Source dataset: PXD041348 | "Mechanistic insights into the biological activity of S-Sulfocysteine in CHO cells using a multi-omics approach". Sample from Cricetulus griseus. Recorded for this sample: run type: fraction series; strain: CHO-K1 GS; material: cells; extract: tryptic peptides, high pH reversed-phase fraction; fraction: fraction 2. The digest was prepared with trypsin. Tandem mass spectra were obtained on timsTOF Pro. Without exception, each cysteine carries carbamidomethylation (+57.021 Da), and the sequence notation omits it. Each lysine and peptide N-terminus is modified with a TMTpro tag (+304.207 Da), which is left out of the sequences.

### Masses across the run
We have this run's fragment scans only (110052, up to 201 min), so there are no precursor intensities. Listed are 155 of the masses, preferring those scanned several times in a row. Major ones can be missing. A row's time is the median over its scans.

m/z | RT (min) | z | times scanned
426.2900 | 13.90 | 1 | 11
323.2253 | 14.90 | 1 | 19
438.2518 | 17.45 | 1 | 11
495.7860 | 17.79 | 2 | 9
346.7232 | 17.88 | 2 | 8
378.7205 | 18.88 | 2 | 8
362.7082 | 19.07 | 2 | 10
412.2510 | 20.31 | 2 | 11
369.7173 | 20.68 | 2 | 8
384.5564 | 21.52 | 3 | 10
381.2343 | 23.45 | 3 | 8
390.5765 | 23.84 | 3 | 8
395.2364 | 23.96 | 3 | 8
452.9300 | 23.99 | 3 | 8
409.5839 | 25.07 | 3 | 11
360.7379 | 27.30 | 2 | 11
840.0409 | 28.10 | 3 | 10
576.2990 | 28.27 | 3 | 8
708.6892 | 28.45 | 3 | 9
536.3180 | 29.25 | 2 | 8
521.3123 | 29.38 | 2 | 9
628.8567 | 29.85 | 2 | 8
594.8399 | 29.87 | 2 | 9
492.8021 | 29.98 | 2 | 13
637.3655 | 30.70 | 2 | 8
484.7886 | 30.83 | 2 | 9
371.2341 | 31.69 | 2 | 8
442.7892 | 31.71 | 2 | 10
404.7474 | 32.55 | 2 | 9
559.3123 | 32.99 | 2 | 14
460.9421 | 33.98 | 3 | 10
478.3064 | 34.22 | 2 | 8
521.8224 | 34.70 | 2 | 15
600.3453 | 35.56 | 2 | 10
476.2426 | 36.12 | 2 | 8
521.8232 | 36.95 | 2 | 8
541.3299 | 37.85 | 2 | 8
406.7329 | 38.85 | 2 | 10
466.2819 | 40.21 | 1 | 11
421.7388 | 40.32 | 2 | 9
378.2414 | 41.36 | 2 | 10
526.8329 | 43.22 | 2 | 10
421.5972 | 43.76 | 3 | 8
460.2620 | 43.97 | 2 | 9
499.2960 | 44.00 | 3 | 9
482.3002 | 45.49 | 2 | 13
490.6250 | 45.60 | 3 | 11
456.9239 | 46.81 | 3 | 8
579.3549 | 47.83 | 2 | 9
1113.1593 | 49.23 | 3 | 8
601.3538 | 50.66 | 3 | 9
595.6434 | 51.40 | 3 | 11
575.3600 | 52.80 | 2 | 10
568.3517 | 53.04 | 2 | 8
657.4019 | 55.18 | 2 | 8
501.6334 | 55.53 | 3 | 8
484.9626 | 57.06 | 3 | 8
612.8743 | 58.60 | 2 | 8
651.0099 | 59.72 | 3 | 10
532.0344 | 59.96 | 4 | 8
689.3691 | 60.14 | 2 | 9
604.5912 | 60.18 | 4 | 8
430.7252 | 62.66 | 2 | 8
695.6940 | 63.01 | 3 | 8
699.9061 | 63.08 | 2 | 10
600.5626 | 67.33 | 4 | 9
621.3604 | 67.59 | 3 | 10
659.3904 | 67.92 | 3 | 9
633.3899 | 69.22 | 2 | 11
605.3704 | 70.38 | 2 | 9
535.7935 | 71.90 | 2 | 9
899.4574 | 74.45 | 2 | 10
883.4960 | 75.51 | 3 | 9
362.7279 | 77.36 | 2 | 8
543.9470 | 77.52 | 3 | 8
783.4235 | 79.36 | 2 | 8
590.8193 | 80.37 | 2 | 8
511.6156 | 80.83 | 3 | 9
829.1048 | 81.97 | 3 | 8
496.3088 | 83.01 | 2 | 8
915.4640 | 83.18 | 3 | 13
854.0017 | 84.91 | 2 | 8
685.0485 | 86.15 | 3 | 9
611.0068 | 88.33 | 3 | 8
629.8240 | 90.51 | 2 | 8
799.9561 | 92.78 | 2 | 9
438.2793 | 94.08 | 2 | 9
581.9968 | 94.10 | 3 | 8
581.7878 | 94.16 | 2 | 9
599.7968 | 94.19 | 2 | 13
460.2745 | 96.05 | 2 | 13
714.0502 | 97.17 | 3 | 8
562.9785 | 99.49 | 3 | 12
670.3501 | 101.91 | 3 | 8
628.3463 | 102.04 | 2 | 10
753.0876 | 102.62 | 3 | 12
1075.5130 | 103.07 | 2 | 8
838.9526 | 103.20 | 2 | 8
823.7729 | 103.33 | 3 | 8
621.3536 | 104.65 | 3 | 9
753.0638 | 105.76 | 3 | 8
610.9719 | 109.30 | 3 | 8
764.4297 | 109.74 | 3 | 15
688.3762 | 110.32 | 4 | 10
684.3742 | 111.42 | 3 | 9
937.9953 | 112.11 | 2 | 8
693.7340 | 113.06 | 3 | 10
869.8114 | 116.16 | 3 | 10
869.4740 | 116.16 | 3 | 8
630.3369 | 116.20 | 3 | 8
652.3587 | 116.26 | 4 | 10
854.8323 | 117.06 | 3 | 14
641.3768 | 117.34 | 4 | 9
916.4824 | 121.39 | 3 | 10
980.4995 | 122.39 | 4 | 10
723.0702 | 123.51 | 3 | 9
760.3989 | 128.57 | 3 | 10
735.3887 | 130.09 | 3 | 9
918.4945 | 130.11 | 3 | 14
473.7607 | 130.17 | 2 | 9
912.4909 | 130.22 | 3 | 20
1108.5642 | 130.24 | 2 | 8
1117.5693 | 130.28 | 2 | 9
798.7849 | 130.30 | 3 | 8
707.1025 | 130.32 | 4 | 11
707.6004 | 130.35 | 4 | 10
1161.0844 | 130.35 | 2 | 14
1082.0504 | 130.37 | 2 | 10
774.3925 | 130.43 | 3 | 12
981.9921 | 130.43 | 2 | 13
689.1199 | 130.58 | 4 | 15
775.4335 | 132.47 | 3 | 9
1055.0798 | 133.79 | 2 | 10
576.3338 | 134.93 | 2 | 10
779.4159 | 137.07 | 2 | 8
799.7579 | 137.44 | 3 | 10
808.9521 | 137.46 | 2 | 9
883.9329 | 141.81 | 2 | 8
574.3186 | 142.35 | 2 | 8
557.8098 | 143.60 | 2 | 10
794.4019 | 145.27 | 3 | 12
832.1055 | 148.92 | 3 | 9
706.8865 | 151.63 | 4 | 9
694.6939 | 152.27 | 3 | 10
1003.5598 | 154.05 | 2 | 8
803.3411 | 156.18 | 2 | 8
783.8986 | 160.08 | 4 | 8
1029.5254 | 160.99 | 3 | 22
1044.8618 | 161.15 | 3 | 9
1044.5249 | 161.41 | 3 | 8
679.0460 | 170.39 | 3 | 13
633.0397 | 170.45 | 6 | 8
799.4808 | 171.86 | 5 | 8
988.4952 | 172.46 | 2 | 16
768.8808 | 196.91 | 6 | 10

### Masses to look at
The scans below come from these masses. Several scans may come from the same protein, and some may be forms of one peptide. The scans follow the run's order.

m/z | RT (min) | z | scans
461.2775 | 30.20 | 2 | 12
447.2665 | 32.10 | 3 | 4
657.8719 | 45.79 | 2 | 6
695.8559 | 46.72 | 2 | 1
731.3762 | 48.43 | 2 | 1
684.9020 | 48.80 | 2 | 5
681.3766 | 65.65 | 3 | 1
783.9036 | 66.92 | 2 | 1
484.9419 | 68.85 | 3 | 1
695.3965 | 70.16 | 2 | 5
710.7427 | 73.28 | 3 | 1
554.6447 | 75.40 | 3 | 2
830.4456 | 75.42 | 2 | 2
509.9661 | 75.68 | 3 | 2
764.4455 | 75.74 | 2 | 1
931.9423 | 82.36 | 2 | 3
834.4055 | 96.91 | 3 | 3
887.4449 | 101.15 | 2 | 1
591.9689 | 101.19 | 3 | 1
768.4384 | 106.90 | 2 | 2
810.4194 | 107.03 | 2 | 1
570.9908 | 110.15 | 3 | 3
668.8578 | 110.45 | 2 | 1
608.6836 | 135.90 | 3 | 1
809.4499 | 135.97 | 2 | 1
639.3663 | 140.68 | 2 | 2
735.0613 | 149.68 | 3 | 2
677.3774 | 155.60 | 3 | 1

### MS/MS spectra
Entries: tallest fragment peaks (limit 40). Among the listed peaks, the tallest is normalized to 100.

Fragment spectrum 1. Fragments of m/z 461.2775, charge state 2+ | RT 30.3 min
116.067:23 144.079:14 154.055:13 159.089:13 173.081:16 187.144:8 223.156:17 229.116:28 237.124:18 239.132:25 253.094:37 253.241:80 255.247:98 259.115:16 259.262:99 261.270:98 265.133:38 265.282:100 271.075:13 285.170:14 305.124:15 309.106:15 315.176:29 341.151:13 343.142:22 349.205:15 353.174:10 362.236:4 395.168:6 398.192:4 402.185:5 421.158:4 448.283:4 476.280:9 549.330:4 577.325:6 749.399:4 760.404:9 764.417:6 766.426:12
Peptide candidates: no reliable match

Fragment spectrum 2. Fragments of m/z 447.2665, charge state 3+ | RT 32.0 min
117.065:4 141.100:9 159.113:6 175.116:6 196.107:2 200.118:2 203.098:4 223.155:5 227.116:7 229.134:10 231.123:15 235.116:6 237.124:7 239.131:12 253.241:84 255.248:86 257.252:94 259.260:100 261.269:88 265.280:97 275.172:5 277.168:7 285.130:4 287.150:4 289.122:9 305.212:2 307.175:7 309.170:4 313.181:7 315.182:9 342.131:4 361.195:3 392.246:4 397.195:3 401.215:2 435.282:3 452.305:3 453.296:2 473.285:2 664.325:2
Peptide candidates: none found

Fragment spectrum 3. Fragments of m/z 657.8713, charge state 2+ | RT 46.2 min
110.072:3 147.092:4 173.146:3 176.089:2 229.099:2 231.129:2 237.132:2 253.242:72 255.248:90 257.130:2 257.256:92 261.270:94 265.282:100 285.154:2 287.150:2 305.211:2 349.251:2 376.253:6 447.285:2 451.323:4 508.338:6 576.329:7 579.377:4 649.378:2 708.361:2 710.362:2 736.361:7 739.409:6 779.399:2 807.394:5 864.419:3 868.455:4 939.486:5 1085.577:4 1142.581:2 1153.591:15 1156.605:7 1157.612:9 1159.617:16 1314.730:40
Peptide candidates:
* AAECAGK (90%)
Protein: Protein transport protein Sec24C (Sec24c, G3GWP1)
Ions assigned:
- cleaved tag, 305.211
- b1, 376.253
- b2, 447.285
- y1, 451.323
- y2, 508.338
- b3, 576.329
- y3, 579.377
- a4, 708.361
- b4, 736.361
- y4, 739.409
- a5, 779.399
- b5, 807.394
- b6, 864.419
- y5, 868.455
- y6, 939.486
- precursor, 1314.730

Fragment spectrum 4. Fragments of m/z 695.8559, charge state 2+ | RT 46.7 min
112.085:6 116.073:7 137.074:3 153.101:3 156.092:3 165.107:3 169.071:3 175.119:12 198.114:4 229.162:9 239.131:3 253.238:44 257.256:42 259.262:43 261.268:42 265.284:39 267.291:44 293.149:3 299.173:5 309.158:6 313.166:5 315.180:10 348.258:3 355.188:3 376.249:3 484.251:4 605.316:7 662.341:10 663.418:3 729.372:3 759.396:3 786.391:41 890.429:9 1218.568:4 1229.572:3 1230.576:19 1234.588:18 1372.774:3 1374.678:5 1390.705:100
Peptide candidates:
* ANDGPMPQTR (99%)
Protein: Elongation factor Tu (H671_3g10221, A0A061IAR7)
Ions assigned:
- imm(R-NH3), 112.085
- y1, 175.119
- a1, 348.258
- b1, 376.249
- y4-NH3, 484.251
- b3, 605.316
- b4, 662.341
- y6, 729.372
- b5, 759.396
- y7, 786.391
- b6, 890.429
- precursor, 1390.705

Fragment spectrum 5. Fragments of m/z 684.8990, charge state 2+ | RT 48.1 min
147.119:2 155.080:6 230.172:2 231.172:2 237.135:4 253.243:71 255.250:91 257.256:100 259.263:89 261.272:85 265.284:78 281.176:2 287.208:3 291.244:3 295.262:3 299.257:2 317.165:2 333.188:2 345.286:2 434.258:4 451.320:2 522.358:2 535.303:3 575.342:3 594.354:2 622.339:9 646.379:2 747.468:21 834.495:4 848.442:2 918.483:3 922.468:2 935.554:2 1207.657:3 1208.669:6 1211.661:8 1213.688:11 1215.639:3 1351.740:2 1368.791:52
Peptide candidates:
* ETSPGAAK (90%)
Protein: Collagen alpha-1(VI) chain (Col6a1, A0A9J7F868)
Ions assigned:
- b1, 434.258
- y1, 451.320
- y2, 522.358
- b2, 535.303
- b3, 622.339
- y5, 747.468
- y6, 834.495
- b7, 918.483
- y7, 935.554
- precursor, 1368.791

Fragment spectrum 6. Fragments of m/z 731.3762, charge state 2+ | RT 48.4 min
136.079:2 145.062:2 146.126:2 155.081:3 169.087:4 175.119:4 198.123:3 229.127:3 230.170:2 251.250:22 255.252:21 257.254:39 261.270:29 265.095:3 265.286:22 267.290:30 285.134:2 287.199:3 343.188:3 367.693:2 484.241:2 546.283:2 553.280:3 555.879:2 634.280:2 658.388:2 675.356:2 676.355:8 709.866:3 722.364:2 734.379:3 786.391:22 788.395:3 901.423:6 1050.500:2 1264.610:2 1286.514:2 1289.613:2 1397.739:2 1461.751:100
Against scan 4, the neutral mass is about 71.04 Da heavier. Recurring here: that scan's y1 and y7. Moved by the same mass: scan 4's b3 to 676.355 (b4 here).
Peptide candidates:
* AANDGPMPQTR (55%)
* another sequence or form (45%)
Protein: Elongation factor Tu (H671_3g10221, A0A061IAR7), if the peptide is right
Ions assigned:
- y1, 175.119
- b4, 676.355
- precursor-H2O(2+), 722.364
- y7, 786.391
- y8, 901.423
- precursor, 1461.751

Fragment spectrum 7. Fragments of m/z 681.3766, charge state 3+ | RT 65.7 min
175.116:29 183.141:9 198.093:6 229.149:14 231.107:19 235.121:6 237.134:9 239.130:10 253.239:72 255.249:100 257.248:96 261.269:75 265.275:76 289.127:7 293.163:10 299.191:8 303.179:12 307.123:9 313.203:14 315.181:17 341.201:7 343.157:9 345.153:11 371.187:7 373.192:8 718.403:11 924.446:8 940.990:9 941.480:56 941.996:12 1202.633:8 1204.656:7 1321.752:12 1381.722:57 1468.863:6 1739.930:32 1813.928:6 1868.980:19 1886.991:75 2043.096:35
Peptide candidates: unidentified

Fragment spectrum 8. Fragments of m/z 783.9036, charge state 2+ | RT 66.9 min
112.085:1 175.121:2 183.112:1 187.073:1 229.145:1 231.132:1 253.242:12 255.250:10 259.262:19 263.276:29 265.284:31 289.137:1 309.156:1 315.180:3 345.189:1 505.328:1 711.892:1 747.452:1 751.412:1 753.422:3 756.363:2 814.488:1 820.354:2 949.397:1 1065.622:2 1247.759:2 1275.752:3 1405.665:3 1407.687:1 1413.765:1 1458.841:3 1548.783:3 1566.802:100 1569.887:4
Peptide candidates:
* SLLEGEGSSGGGGR (90%)
Protein: Keratin, type I cytoskeletal 10 (KRT10, P13645, Homo sapiens) (or a close relative), a common contaminant
Ions assigned:
- imm(R-NH3), 112.085
- y1, 175.121
- y7(2+), 289.137
- b2, 505.328
- b4, 747.452
- y10, 820.354
- y11, 949.397
- precursor, 1566.802

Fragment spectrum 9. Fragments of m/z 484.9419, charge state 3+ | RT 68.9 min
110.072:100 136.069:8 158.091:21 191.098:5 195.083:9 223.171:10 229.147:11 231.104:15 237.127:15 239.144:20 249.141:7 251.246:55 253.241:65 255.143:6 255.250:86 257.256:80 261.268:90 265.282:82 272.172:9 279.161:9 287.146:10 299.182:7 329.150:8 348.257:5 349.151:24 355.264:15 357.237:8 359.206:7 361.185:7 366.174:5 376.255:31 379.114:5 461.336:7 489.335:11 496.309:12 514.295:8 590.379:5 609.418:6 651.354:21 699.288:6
Peptide candidates:
* AITPDHLEPR (99%)
Protein: Collagen alpha-1(VI) chain (Col6a1, A0A9J7F868)
Ions assigned:
- imm(H), 110.072
- y1-NH3, 158.091
- y4-NH3(2+), 249.141
- y2-NH3, 255.143
- y2, 272.172
- a1, 348.257
- internal DHL, 366.174
- b1, 376.255
- a2, 461.336
- b2, 489.335
- y4, 514.295
- b3, 590.379
- y5, 651.354

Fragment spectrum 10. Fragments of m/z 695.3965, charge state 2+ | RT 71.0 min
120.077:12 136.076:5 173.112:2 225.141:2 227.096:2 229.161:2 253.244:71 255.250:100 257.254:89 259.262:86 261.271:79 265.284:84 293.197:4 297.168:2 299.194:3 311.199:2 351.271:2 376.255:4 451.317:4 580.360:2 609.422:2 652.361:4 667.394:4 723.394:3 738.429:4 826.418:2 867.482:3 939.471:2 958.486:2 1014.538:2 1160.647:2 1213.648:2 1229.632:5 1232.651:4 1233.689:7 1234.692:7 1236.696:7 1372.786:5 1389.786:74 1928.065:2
Peptide candidates:
* AFEASEK (90%)
Protein: Tubulointerstitial nephritis antigen-like (Tinagl1, G3H1W4)
Ions assigned:
- b1, 376.255
- y1, 451.317
- y2, 580.360
- b3, 652.361
- y3, 667.394
- b4, 723.394
- y4, 738.429
- y5, 867.482
- b6, 939.471
- y6, 1014.538
- precursor, 1389.786

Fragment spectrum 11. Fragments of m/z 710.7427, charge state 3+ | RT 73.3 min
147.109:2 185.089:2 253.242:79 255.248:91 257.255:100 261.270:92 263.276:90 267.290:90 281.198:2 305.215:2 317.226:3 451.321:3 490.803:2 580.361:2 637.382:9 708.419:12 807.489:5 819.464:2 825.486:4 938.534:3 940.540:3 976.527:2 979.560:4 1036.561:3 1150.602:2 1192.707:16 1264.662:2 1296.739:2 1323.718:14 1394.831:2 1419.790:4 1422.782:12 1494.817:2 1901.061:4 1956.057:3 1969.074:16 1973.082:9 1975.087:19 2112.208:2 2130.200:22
Peptide candidates:
* EKNPDMVAGEK (90%)
Protein: Eukaryotic translation initiation factor 2 subunit 2 (Eif2s2, A0A8C2QCM5)
Ions assigned:
- cleaved tag, 305.215
- y1, 451.321
- b3(2+), 490.803
- y2, 580.361
- y3, 637.382
- y4, 708.419
- y5, 807.489
- y6, 938.534
- y8, 1150.602
- y9, 1264.662
- b6, 1323.718
- b7, 1422.782
- precursor, 2130.200

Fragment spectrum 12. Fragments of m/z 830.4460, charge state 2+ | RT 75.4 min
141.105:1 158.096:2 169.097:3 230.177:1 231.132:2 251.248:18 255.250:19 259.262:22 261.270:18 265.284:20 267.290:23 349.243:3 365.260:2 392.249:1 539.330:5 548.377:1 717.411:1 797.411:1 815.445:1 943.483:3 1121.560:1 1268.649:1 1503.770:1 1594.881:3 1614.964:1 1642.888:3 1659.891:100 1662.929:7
Peptide candidates:
* SPIDSTSEPPAVR (90%)
Protein: Protein transport protein Sec24C (Sec24c, G3GWP1)
Ions assigned:
- b1, 392.249
- y5, 539.330
- b4, 717.411
- y9, 943.483
- b8, 1121.560
- y12, 1268.649
- precursor, 1659.891

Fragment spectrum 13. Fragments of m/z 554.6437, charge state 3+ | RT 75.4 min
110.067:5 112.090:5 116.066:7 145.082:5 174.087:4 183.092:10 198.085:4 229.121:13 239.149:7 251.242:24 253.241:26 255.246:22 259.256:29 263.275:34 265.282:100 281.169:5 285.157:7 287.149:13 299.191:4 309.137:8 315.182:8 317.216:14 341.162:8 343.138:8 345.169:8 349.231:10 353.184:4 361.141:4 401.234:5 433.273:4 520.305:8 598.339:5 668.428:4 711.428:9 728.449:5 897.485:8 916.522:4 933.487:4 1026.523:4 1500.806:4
Peptide candidates:
* QSVEADINGLRR (90%)
Protein: Keratin, type I cytoskeletal 10 (KRT10, P13645, Homo sapiens) (or a close relative), a common contaminant
Ions assigned:
- b1, 433.273
- b2, 520.305
- y5-NH3, 598.339
- y6-NH3, 711.428
- y6, 728.449
- y8-NH3, 897.485
- y9-NH3, 1026.523

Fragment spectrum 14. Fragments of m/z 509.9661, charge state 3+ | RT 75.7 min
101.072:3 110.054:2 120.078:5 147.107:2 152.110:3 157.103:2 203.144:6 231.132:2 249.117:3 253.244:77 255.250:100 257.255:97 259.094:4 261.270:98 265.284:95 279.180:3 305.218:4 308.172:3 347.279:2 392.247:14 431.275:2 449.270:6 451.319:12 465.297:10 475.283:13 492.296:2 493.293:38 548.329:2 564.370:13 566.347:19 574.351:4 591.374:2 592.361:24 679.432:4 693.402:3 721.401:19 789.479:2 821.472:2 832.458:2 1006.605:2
Peptide candidates:
* STVEQLDK (99%)
Protein: BRCA2 and CDKN1A-interacting protein (Bccip, G3IGN7)
Ions assigned:
- imm(Q), 101.072
- b1, 392.247
- y1, 451.319
- a2, 465.297
- b2-H2O, 475.283
- b2, 493.293
- y2-H2O, 548.329
- a3, 564.370
- y2, 566.347
- b3-H2O, 574.351
- b3, 592.361
- y3, 679.432
- b4, 721.401
- y4-H2O, 789.479

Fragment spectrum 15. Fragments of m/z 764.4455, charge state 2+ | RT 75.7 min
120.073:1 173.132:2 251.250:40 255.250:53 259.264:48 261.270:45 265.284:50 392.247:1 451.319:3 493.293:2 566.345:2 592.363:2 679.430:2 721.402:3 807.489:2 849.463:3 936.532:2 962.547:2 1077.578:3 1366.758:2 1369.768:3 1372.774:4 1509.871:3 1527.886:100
Same neutral mass as scan 14, in a different charge state and at about the same time. Recurring here: that scan's b1, b2, b3, b4, y1, y2 and y3.
Peptide candidates:
* STVEQLDK (90%)
Protein: BRCA2 and CDKN1A-interacting protein (Bccip, G3IGN7)
Ions assigned:
- b1, 392.247
- y1, 451.319
- b2, 493.293
- y2, 566.345
- b3, 592.363
- y3, 679.430
- b4, 721.402
- y4, 807.489
- b5, 849.463
- y5, 936.532
- b6, 962.547
- b7, 1077.578
- precursor, 1527.886

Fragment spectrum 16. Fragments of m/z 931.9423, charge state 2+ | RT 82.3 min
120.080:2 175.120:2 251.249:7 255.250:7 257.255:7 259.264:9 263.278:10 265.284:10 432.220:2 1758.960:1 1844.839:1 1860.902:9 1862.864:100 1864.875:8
Peptide candidates:
* YACFQVENDQER (60%)
* another sequence or form (40%)
Protein: Protein transport protein Sec24C (Sec24c, G3GWP1), if the peptide is right
Ions assigned:
- imm(F), 120.080
- y1, 175.120
- y3, 432.220
- precursor, 1862.864

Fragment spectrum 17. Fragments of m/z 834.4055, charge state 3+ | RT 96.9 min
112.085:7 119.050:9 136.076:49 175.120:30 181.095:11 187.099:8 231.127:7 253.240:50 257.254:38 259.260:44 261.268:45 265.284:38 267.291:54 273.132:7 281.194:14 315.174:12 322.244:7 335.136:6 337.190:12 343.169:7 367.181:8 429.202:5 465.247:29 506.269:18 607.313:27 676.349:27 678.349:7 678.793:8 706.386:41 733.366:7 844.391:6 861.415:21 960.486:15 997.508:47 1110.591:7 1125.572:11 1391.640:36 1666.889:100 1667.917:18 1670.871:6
Peptide candidates:
* CPNGQVDSNDIYQVTPAYR (99%)
Protein: Tubulointerstitial nephritis antigen-like (Tinagl1, G3H1W4)
Ions assigned:
- imm(R-NH3), 112.085
- imm(Y), 136.076
- y1, 175.120
- b1, 465.247
- y4, 506.269
- y5, 607.313
- b3, 676.349
- y6, 706.386
- b4, 733.366
- b5-NH3, 844.391
- b5, 861.415
- b6, 960.486
- y8, 997.508
- y9, 1110.591
- b10, 1391.640

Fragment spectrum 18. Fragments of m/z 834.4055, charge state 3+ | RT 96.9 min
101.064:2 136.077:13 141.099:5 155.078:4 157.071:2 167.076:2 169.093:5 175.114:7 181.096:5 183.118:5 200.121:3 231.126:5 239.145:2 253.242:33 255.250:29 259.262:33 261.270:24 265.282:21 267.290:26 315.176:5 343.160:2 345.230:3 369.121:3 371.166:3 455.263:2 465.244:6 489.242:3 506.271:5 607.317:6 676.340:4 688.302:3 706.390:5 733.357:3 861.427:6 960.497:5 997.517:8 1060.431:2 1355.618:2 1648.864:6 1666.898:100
The same precursor as scan 17 and at about the same time. Recurring here: that scan's b3, b4, b5, b6, y4, y5, y6 and y8.
Peptide candidates:
* CPNGQVDSNDIYQVTPAYR (99%)
Protein: Tubulointerstitial nephritis antigen-like (Tinagl1, G3H1W4)
Ions assigned:
- imm(Y), 136.077
- b1, 465.244
- y4-NH3, 489.242
- y4, 506.271
- y5, 607.317
- b3, 676.340
- y6, 706.390
- b4, 733.357
- b5, 861.427
- b6, 960.497
- y8, 997.517

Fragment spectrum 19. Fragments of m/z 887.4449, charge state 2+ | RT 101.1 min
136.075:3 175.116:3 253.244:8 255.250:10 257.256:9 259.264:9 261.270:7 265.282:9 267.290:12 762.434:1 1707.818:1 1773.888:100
Peptide candidates:
* GVVSDNCYPFVGR (60%)
* another sequence or form (40%)
Protein: Tubulointerstitial nephritis antigen-like (Tinagl1, G3H1W4), if the peptide is right
Ions assigned:
- imm(Y), 136.075
- y1, 175.116
- b5, 762.434
- precursor, 1773.888

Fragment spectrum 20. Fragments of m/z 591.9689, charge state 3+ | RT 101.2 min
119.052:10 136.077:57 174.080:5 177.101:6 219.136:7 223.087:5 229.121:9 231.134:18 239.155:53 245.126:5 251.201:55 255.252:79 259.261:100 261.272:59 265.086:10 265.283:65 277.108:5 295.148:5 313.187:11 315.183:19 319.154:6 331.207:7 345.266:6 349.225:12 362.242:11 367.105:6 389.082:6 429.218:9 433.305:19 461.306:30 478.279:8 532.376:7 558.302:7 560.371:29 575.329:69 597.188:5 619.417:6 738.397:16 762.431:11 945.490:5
Peptide candidates:
* GVVSDNCYPFVGR (99%)
Protein: Tubulointerstitial nephritis antigen-like (Tinagl1, G3H1W4)
Ions assigned:
- imm(Y), 136.077
- y3, 331.207
- b1, 362.242
- a2, 433.305
- b2, 461.306
- y4, 478.279
- a3, 532.376
- y5-NH3, 558.302
- b3, 560.371
- y5, 575.329
- y6, 738.397
- b5, 762.431

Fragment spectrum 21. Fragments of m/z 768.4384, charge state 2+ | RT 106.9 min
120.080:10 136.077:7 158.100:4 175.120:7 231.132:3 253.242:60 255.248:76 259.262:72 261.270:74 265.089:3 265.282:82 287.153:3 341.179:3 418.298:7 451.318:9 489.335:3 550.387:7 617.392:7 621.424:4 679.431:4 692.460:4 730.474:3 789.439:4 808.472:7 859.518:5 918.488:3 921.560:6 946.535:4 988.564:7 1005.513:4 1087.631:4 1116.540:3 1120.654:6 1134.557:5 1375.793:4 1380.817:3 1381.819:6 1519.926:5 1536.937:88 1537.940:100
Peptide candidates:
* AVDTYIPVPTR (30%)
* another sequence or form (70%)
Protein: Elongation factor Tu (H671_3g10221, A0A061IAR7), if the peptide is right
Ions assigned:
- imm(Y), 136.077
- y1, 175.120
- y8, 946.535

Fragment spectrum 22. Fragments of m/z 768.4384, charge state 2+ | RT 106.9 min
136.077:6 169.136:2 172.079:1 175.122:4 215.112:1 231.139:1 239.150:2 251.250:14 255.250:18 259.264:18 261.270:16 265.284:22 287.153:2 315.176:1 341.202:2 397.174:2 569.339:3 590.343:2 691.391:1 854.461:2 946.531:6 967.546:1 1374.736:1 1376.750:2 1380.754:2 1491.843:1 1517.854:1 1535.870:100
Peptide candidates:
* AVDTYIPVPTR (85%)
* another sequence or form (15%)
Protein: Elongation factor Tu (H671_3g10221, A0A061IAR7)
Ions assigned:
- imm(Y), 136.077
- y1, 175.122
- y5, 569.339
- b3, 590.343
- b4, 691.391
- b5, 854.461
- y8, 946.531
- b6, 967.546
- precursor, 1535.870

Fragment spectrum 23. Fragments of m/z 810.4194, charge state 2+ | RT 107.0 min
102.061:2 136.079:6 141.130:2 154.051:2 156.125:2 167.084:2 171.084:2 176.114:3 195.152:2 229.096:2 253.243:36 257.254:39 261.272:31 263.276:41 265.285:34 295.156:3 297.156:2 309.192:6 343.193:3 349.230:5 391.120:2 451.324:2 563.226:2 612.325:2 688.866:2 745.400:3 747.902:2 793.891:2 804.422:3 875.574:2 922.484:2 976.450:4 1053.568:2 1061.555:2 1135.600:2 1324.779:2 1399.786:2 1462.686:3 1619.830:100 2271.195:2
Peptide candidates:
* DYTYEELLNR (25%)
* another sequence or form (75%)
Protein: Eukaryotic translation initiation factor 2 subunit 2 (Eif2s2, A0A8C2QCM5), if the peptide is right
Ions assigned:
- b5, 976.450
- precursor, 1619.830

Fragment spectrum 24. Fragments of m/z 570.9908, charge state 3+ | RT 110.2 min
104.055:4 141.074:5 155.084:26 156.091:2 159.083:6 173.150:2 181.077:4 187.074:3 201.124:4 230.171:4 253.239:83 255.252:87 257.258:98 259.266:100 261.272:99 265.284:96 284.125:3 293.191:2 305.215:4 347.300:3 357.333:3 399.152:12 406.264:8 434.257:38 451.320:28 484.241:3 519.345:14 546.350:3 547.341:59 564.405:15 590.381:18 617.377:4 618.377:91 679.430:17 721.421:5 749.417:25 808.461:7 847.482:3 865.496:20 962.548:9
Peptide candidates:
* ELAMPGEDLK (99%)
Protein: Elongation factor Tu (H671_3g10221, A0A061IAR7)
Ions assigned:
- imm(M), 104.055
- internal PGE, 284.125
- cleaved tag, 305.215
- internal PGED, 399.152
- a1, 406.264
- b1, 434.257
- y1, 451.320
- a2, 519.345
- b2, 547.341
- y2, 564.405
- a3, 590.381
- b3, 618.377
- y3, 679.430
- a4, 721.421
- b4, 749.417
- y5-H2O, 847.482
- y5, 865.496
- y6, 962.548

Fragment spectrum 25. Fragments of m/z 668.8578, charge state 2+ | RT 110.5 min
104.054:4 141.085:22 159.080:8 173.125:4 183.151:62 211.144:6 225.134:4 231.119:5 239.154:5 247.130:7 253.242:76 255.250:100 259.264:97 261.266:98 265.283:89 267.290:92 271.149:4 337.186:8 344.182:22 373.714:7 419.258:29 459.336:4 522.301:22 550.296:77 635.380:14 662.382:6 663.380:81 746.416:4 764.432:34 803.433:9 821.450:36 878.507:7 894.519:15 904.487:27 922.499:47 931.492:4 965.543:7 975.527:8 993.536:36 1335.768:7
Peptide candidates:
* NMITGTAPLD (99%)
Protein: Elongation factor Tu (H671_3g10221, A0A061IAR7)
Ions assigned:
- imm(M), 104.054
- y2, 247.130
- y3, 344.182
- b1, 419.258
- a2, 522.301
- b2, 550.296
- a3, 635.380
- b3, 663.380
- b4-H2O, 746.416
- b4, 764.432
- b5-H2O, 803.433
- b5, 821.450
- b6-H2O, 904.487
- b6, 922.499
- a7, 965.543
- b7-H2O, 975.527
- b7, 993.536

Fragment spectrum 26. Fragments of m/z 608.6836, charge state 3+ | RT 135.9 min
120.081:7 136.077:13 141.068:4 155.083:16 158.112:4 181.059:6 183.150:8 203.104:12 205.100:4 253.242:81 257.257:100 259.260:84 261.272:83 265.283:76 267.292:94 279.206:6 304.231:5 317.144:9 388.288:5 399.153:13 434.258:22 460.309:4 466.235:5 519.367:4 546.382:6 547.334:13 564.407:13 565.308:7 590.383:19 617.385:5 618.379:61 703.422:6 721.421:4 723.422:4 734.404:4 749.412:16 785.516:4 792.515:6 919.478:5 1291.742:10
Relative to scan 24, this peptide measures about 113.08 Da heavier. The peaks in common include that scan's b1, b2, b3 and b4. Moved by the same mass: that scan's y1 to 564.407 (y2 here), y3 to 792.515 (y4 here).
Peptide candidates:
* ELAMPGEDLKL (99%)
Protein: Elongation factor Tu (H671_3g10221, A0A061IAR7)
Ions assigned:
- b1, 434.258
- b2, 547.334
- y2, 564.407
- a3, 590.383
- b3, 618.379
- a4, 721.421
- b4, 749.412
- y4, 792.515

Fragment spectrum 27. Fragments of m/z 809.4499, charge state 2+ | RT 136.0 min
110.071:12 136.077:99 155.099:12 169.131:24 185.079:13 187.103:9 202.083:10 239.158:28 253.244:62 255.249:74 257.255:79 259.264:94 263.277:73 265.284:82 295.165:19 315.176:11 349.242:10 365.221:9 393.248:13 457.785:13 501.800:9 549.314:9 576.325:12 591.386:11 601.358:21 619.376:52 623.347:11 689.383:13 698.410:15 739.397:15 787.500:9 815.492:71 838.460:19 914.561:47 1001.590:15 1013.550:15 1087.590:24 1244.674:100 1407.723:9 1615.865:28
Peptide candidates:
* NLSPVVSNELLE (75%)
* another sequence or form (25%)
Protein: Paraspeckle component 1 (Pspc1, G3HDG6), if the peptide is right
Ions assigned:
- b3-H2O, 601.358
- b3, 619.376
- b4-H2O, 698.410
- a5, 787.500
- b5, 815.492
- b6, 914.561
- b7, 1001.590
- b9, 1244.674

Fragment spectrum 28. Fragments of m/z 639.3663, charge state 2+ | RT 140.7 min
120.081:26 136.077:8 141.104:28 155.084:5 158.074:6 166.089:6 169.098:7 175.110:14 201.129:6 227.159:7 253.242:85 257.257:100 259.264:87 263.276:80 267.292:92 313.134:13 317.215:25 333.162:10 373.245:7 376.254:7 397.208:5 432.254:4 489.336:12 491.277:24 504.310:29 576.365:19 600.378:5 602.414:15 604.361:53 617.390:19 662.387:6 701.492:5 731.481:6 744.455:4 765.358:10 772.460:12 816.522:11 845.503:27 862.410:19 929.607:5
Peptide candidates: none found

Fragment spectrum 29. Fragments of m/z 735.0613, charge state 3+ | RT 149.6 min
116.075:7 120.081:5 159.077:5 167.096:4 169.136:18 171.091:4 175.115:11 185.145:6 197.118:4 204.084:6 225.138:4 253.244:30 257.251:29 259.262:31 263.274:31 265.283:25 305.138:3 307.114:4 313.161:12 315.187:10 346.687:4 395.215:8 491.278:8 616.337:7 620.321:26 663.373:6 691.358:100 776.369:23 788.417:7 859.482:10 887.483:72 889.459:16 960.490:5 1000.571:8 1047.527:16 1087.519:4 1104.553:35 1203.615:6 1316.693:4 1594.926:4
Peptide candidates:
* GEEAPVIVGSALCALEQR (99%)
Protein: Elongation factor Tu (H671_3g10221, A0A061IAR7)
Ions assigned:
- internal SA, 159.077
- b2, 491.278
- y5, 616.337
- b3, 620.321
- b4, 691.358
- y6, 776.369
- b5, 788.417
- a6, 859.482
- b6, 887.483
- y7, 889.459
- y8, 960.490
- b7, 1000.571
- y9, 1047.527
- y10-NH3, 1087.519
- y10, 1104.553
- y11, 1203.615
- y12, 1316.693

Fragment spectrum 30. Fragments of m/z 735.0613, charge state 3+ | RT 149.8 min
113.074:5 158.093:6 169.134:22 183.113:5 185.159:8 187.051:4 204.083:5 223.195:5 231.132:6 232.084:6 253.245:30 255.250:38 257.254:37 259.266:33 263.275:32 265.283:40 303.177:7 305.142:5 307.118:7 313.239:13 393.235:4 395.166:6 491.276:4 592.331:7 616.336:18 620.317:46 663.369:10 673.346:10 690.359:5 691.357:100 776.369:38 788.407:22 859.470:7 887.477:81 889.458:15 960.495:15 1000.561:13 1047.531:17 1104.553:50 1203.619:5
The same precursor as scan 29 and at about the same time. Recurring here: that scan's b7, y5, y6, y7, y8, y9, y10 and y11.
Peptide candidates:
* GEEAPVIVGSALCALEQR (99%)
Protein: Elongation factor Tu (H671_3g10221, A0A061IAR7)
Ions assigned:
- y1-NH3, 158.093
- y2, 303.177
- b2, 491.276
- a3, 592.331
- y5, 616.336
- b3, 620.317
- b4-H2O, 673.346
- b4, 691.357
- y6, 776.369
- b5, 788.407
- b6, 887.477
- y7, 889.458
- y8, 960.495
- b7, 1000.561
- y9, 1047.531
- y10, 1104.553
- y11, 1203.619

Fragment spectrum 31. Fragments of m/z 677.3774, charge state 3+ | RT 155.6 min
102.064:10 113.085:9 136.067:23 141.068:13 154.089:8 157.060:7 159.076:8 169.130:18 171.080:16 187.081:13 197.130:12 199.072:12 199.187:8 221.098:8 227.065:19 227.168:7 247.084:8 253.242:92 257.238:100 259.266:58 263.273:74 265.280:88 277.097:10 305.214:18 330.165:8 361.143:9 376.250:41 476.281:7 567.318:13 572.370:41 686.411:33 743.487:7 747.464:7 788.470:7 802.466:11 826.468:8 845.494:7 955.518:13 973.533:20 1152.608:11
Peptide candidates:
* APVNTGELTDLLIQQN (50%)
* another sequence or form (50%)
Protein: BRCA2 and CDKN1A-interacting protein (Bccip, G3IGN7), if the peptide is right
Ions assigned:
- cleaved tag, 305.214
- b1, 376.250
- b3, 572.370
- b4, 686.411
- b6-H2O, 826.468
- b7-H2O, 955.518
- b7, 973.533

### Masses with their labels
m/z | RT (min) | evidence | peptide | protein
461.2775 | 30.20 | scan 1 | unlabelled | -
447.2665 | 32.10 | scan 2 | unlabelled | -
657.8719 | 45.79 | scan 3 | AAECAGK | Sec24c
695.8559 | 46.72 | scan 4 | ANDGPMPQTR | Elongation factor Tu (A0A061IAR7)
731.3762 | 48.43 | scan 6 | AANDGPMPQTR (uncertain) | Elongation factor Tu (A0A061IAR7), if the peptide is right
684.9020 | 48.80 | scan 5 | ETSPGAAK | Col6a1
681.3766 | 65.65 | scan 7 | unlabelled | -
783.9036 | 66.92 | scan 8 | SLLEGEGSSGGGGR | KRT10 of Homo sapiens (or a close relative), a contaminant
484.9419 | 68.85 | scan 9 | AITPDHLEPR | Col6a1
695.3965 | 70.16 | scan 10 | AFEASEK | Tinagl1
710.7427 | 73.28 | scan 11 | EKNPDMVAGEK | Eif2s2
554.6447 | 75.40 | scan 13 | QSVEADINGLRR | KRT10 of Homo sapiens (or a close relative), a contaminant
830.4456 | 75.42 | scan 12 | SPIDSTSEPPAVR | Sec24c
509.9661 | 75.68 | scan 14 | STVEQLDK | Bccip
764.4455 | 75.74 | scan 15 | STVEQLDK | Bccip
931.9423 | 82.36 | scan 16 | YACFQVENDQER (uncertain) | Sec24c, if the peptide is right
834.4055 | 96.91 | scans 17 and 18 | CPNGQVDSNDIYQVTPAYR | Tinagl1
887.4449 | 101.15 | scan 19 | GVVSDNCYPFVGR (uncertain) | Tinagl1, if the peptide is right
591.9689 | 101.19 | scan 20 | GVVSDNCYPFVGR | Tinagl1
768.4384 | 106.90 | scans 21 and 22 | AVDTYIPVPTR | Elongation factor Tu (A0A061IAR7)
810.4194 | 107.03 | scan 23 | DYTYEELLNR (only a guess) | Eif2s2, if the peptide is right
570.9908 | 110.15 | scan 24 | ELAMPGEDLK | Elongation factor Tu (A0A061IAR7)
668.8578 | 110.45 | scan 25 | NMITGTAPLD | Elongation factor Tu (A0A061IAR7)
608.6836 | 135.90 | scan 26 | ELAMPGEDLKL | Elongation factor Tu (A0A061IAR7)
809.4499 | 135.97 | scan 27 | NLSPVVSNELLE (uncertain) | Pspc1, if the peptide is right
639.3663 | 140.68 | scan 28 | unlabelled | -
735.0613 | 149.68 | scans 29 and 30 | GEEAPVIVGSALCALEQR | Elongation factor Tu (A0A061IAR7)
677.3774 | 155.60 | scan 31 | APVNTGELTDLLIQQN (only a guess) | Bccip, if the peptide is right

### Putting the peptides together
- Scans 3 and 12: 2 peptides of Protein transport protein Sec24C (Sec24c, G3GWP1). These scans cover residues 633-639 and 958-970 of its 1095 residues. Scan 16 may belong here too.
- Scans 4, 22, 24, 25, 26, 29 and 30: 6 peptides of Elongation factor Tu (H671_3g10221, A0A061IAR7). These scans cover residues 136-145, 153-162, 216-233, 248-258 and 402-412 of its 458 residues. Scans 6 and 21 may belong here too.
- Scans 5 and 9: 2 peptides of Collagen alpha-1(VI) chain (Col6a1, A0A9J7F868). These scans cover residues 198-207 and 936-943 of its 1035 residues.
- Scans 8 and 13: 2 peptides of Keratin, type I cytoskeletal 10 (KRT10, P13645, Homo sapiens), a common contaminant. These scans cover residues 246-257 and 451-464 of its 584 residues.
- Scans 10, 17, 18 and 20: 3 peptides of Tubulointerstitial nephritis antigen-like (Tinagl1, G3H1W4). These scans cover residues 205-211, 285-297 and 326-344 of its 465 residues. Scan 19 may belong here too.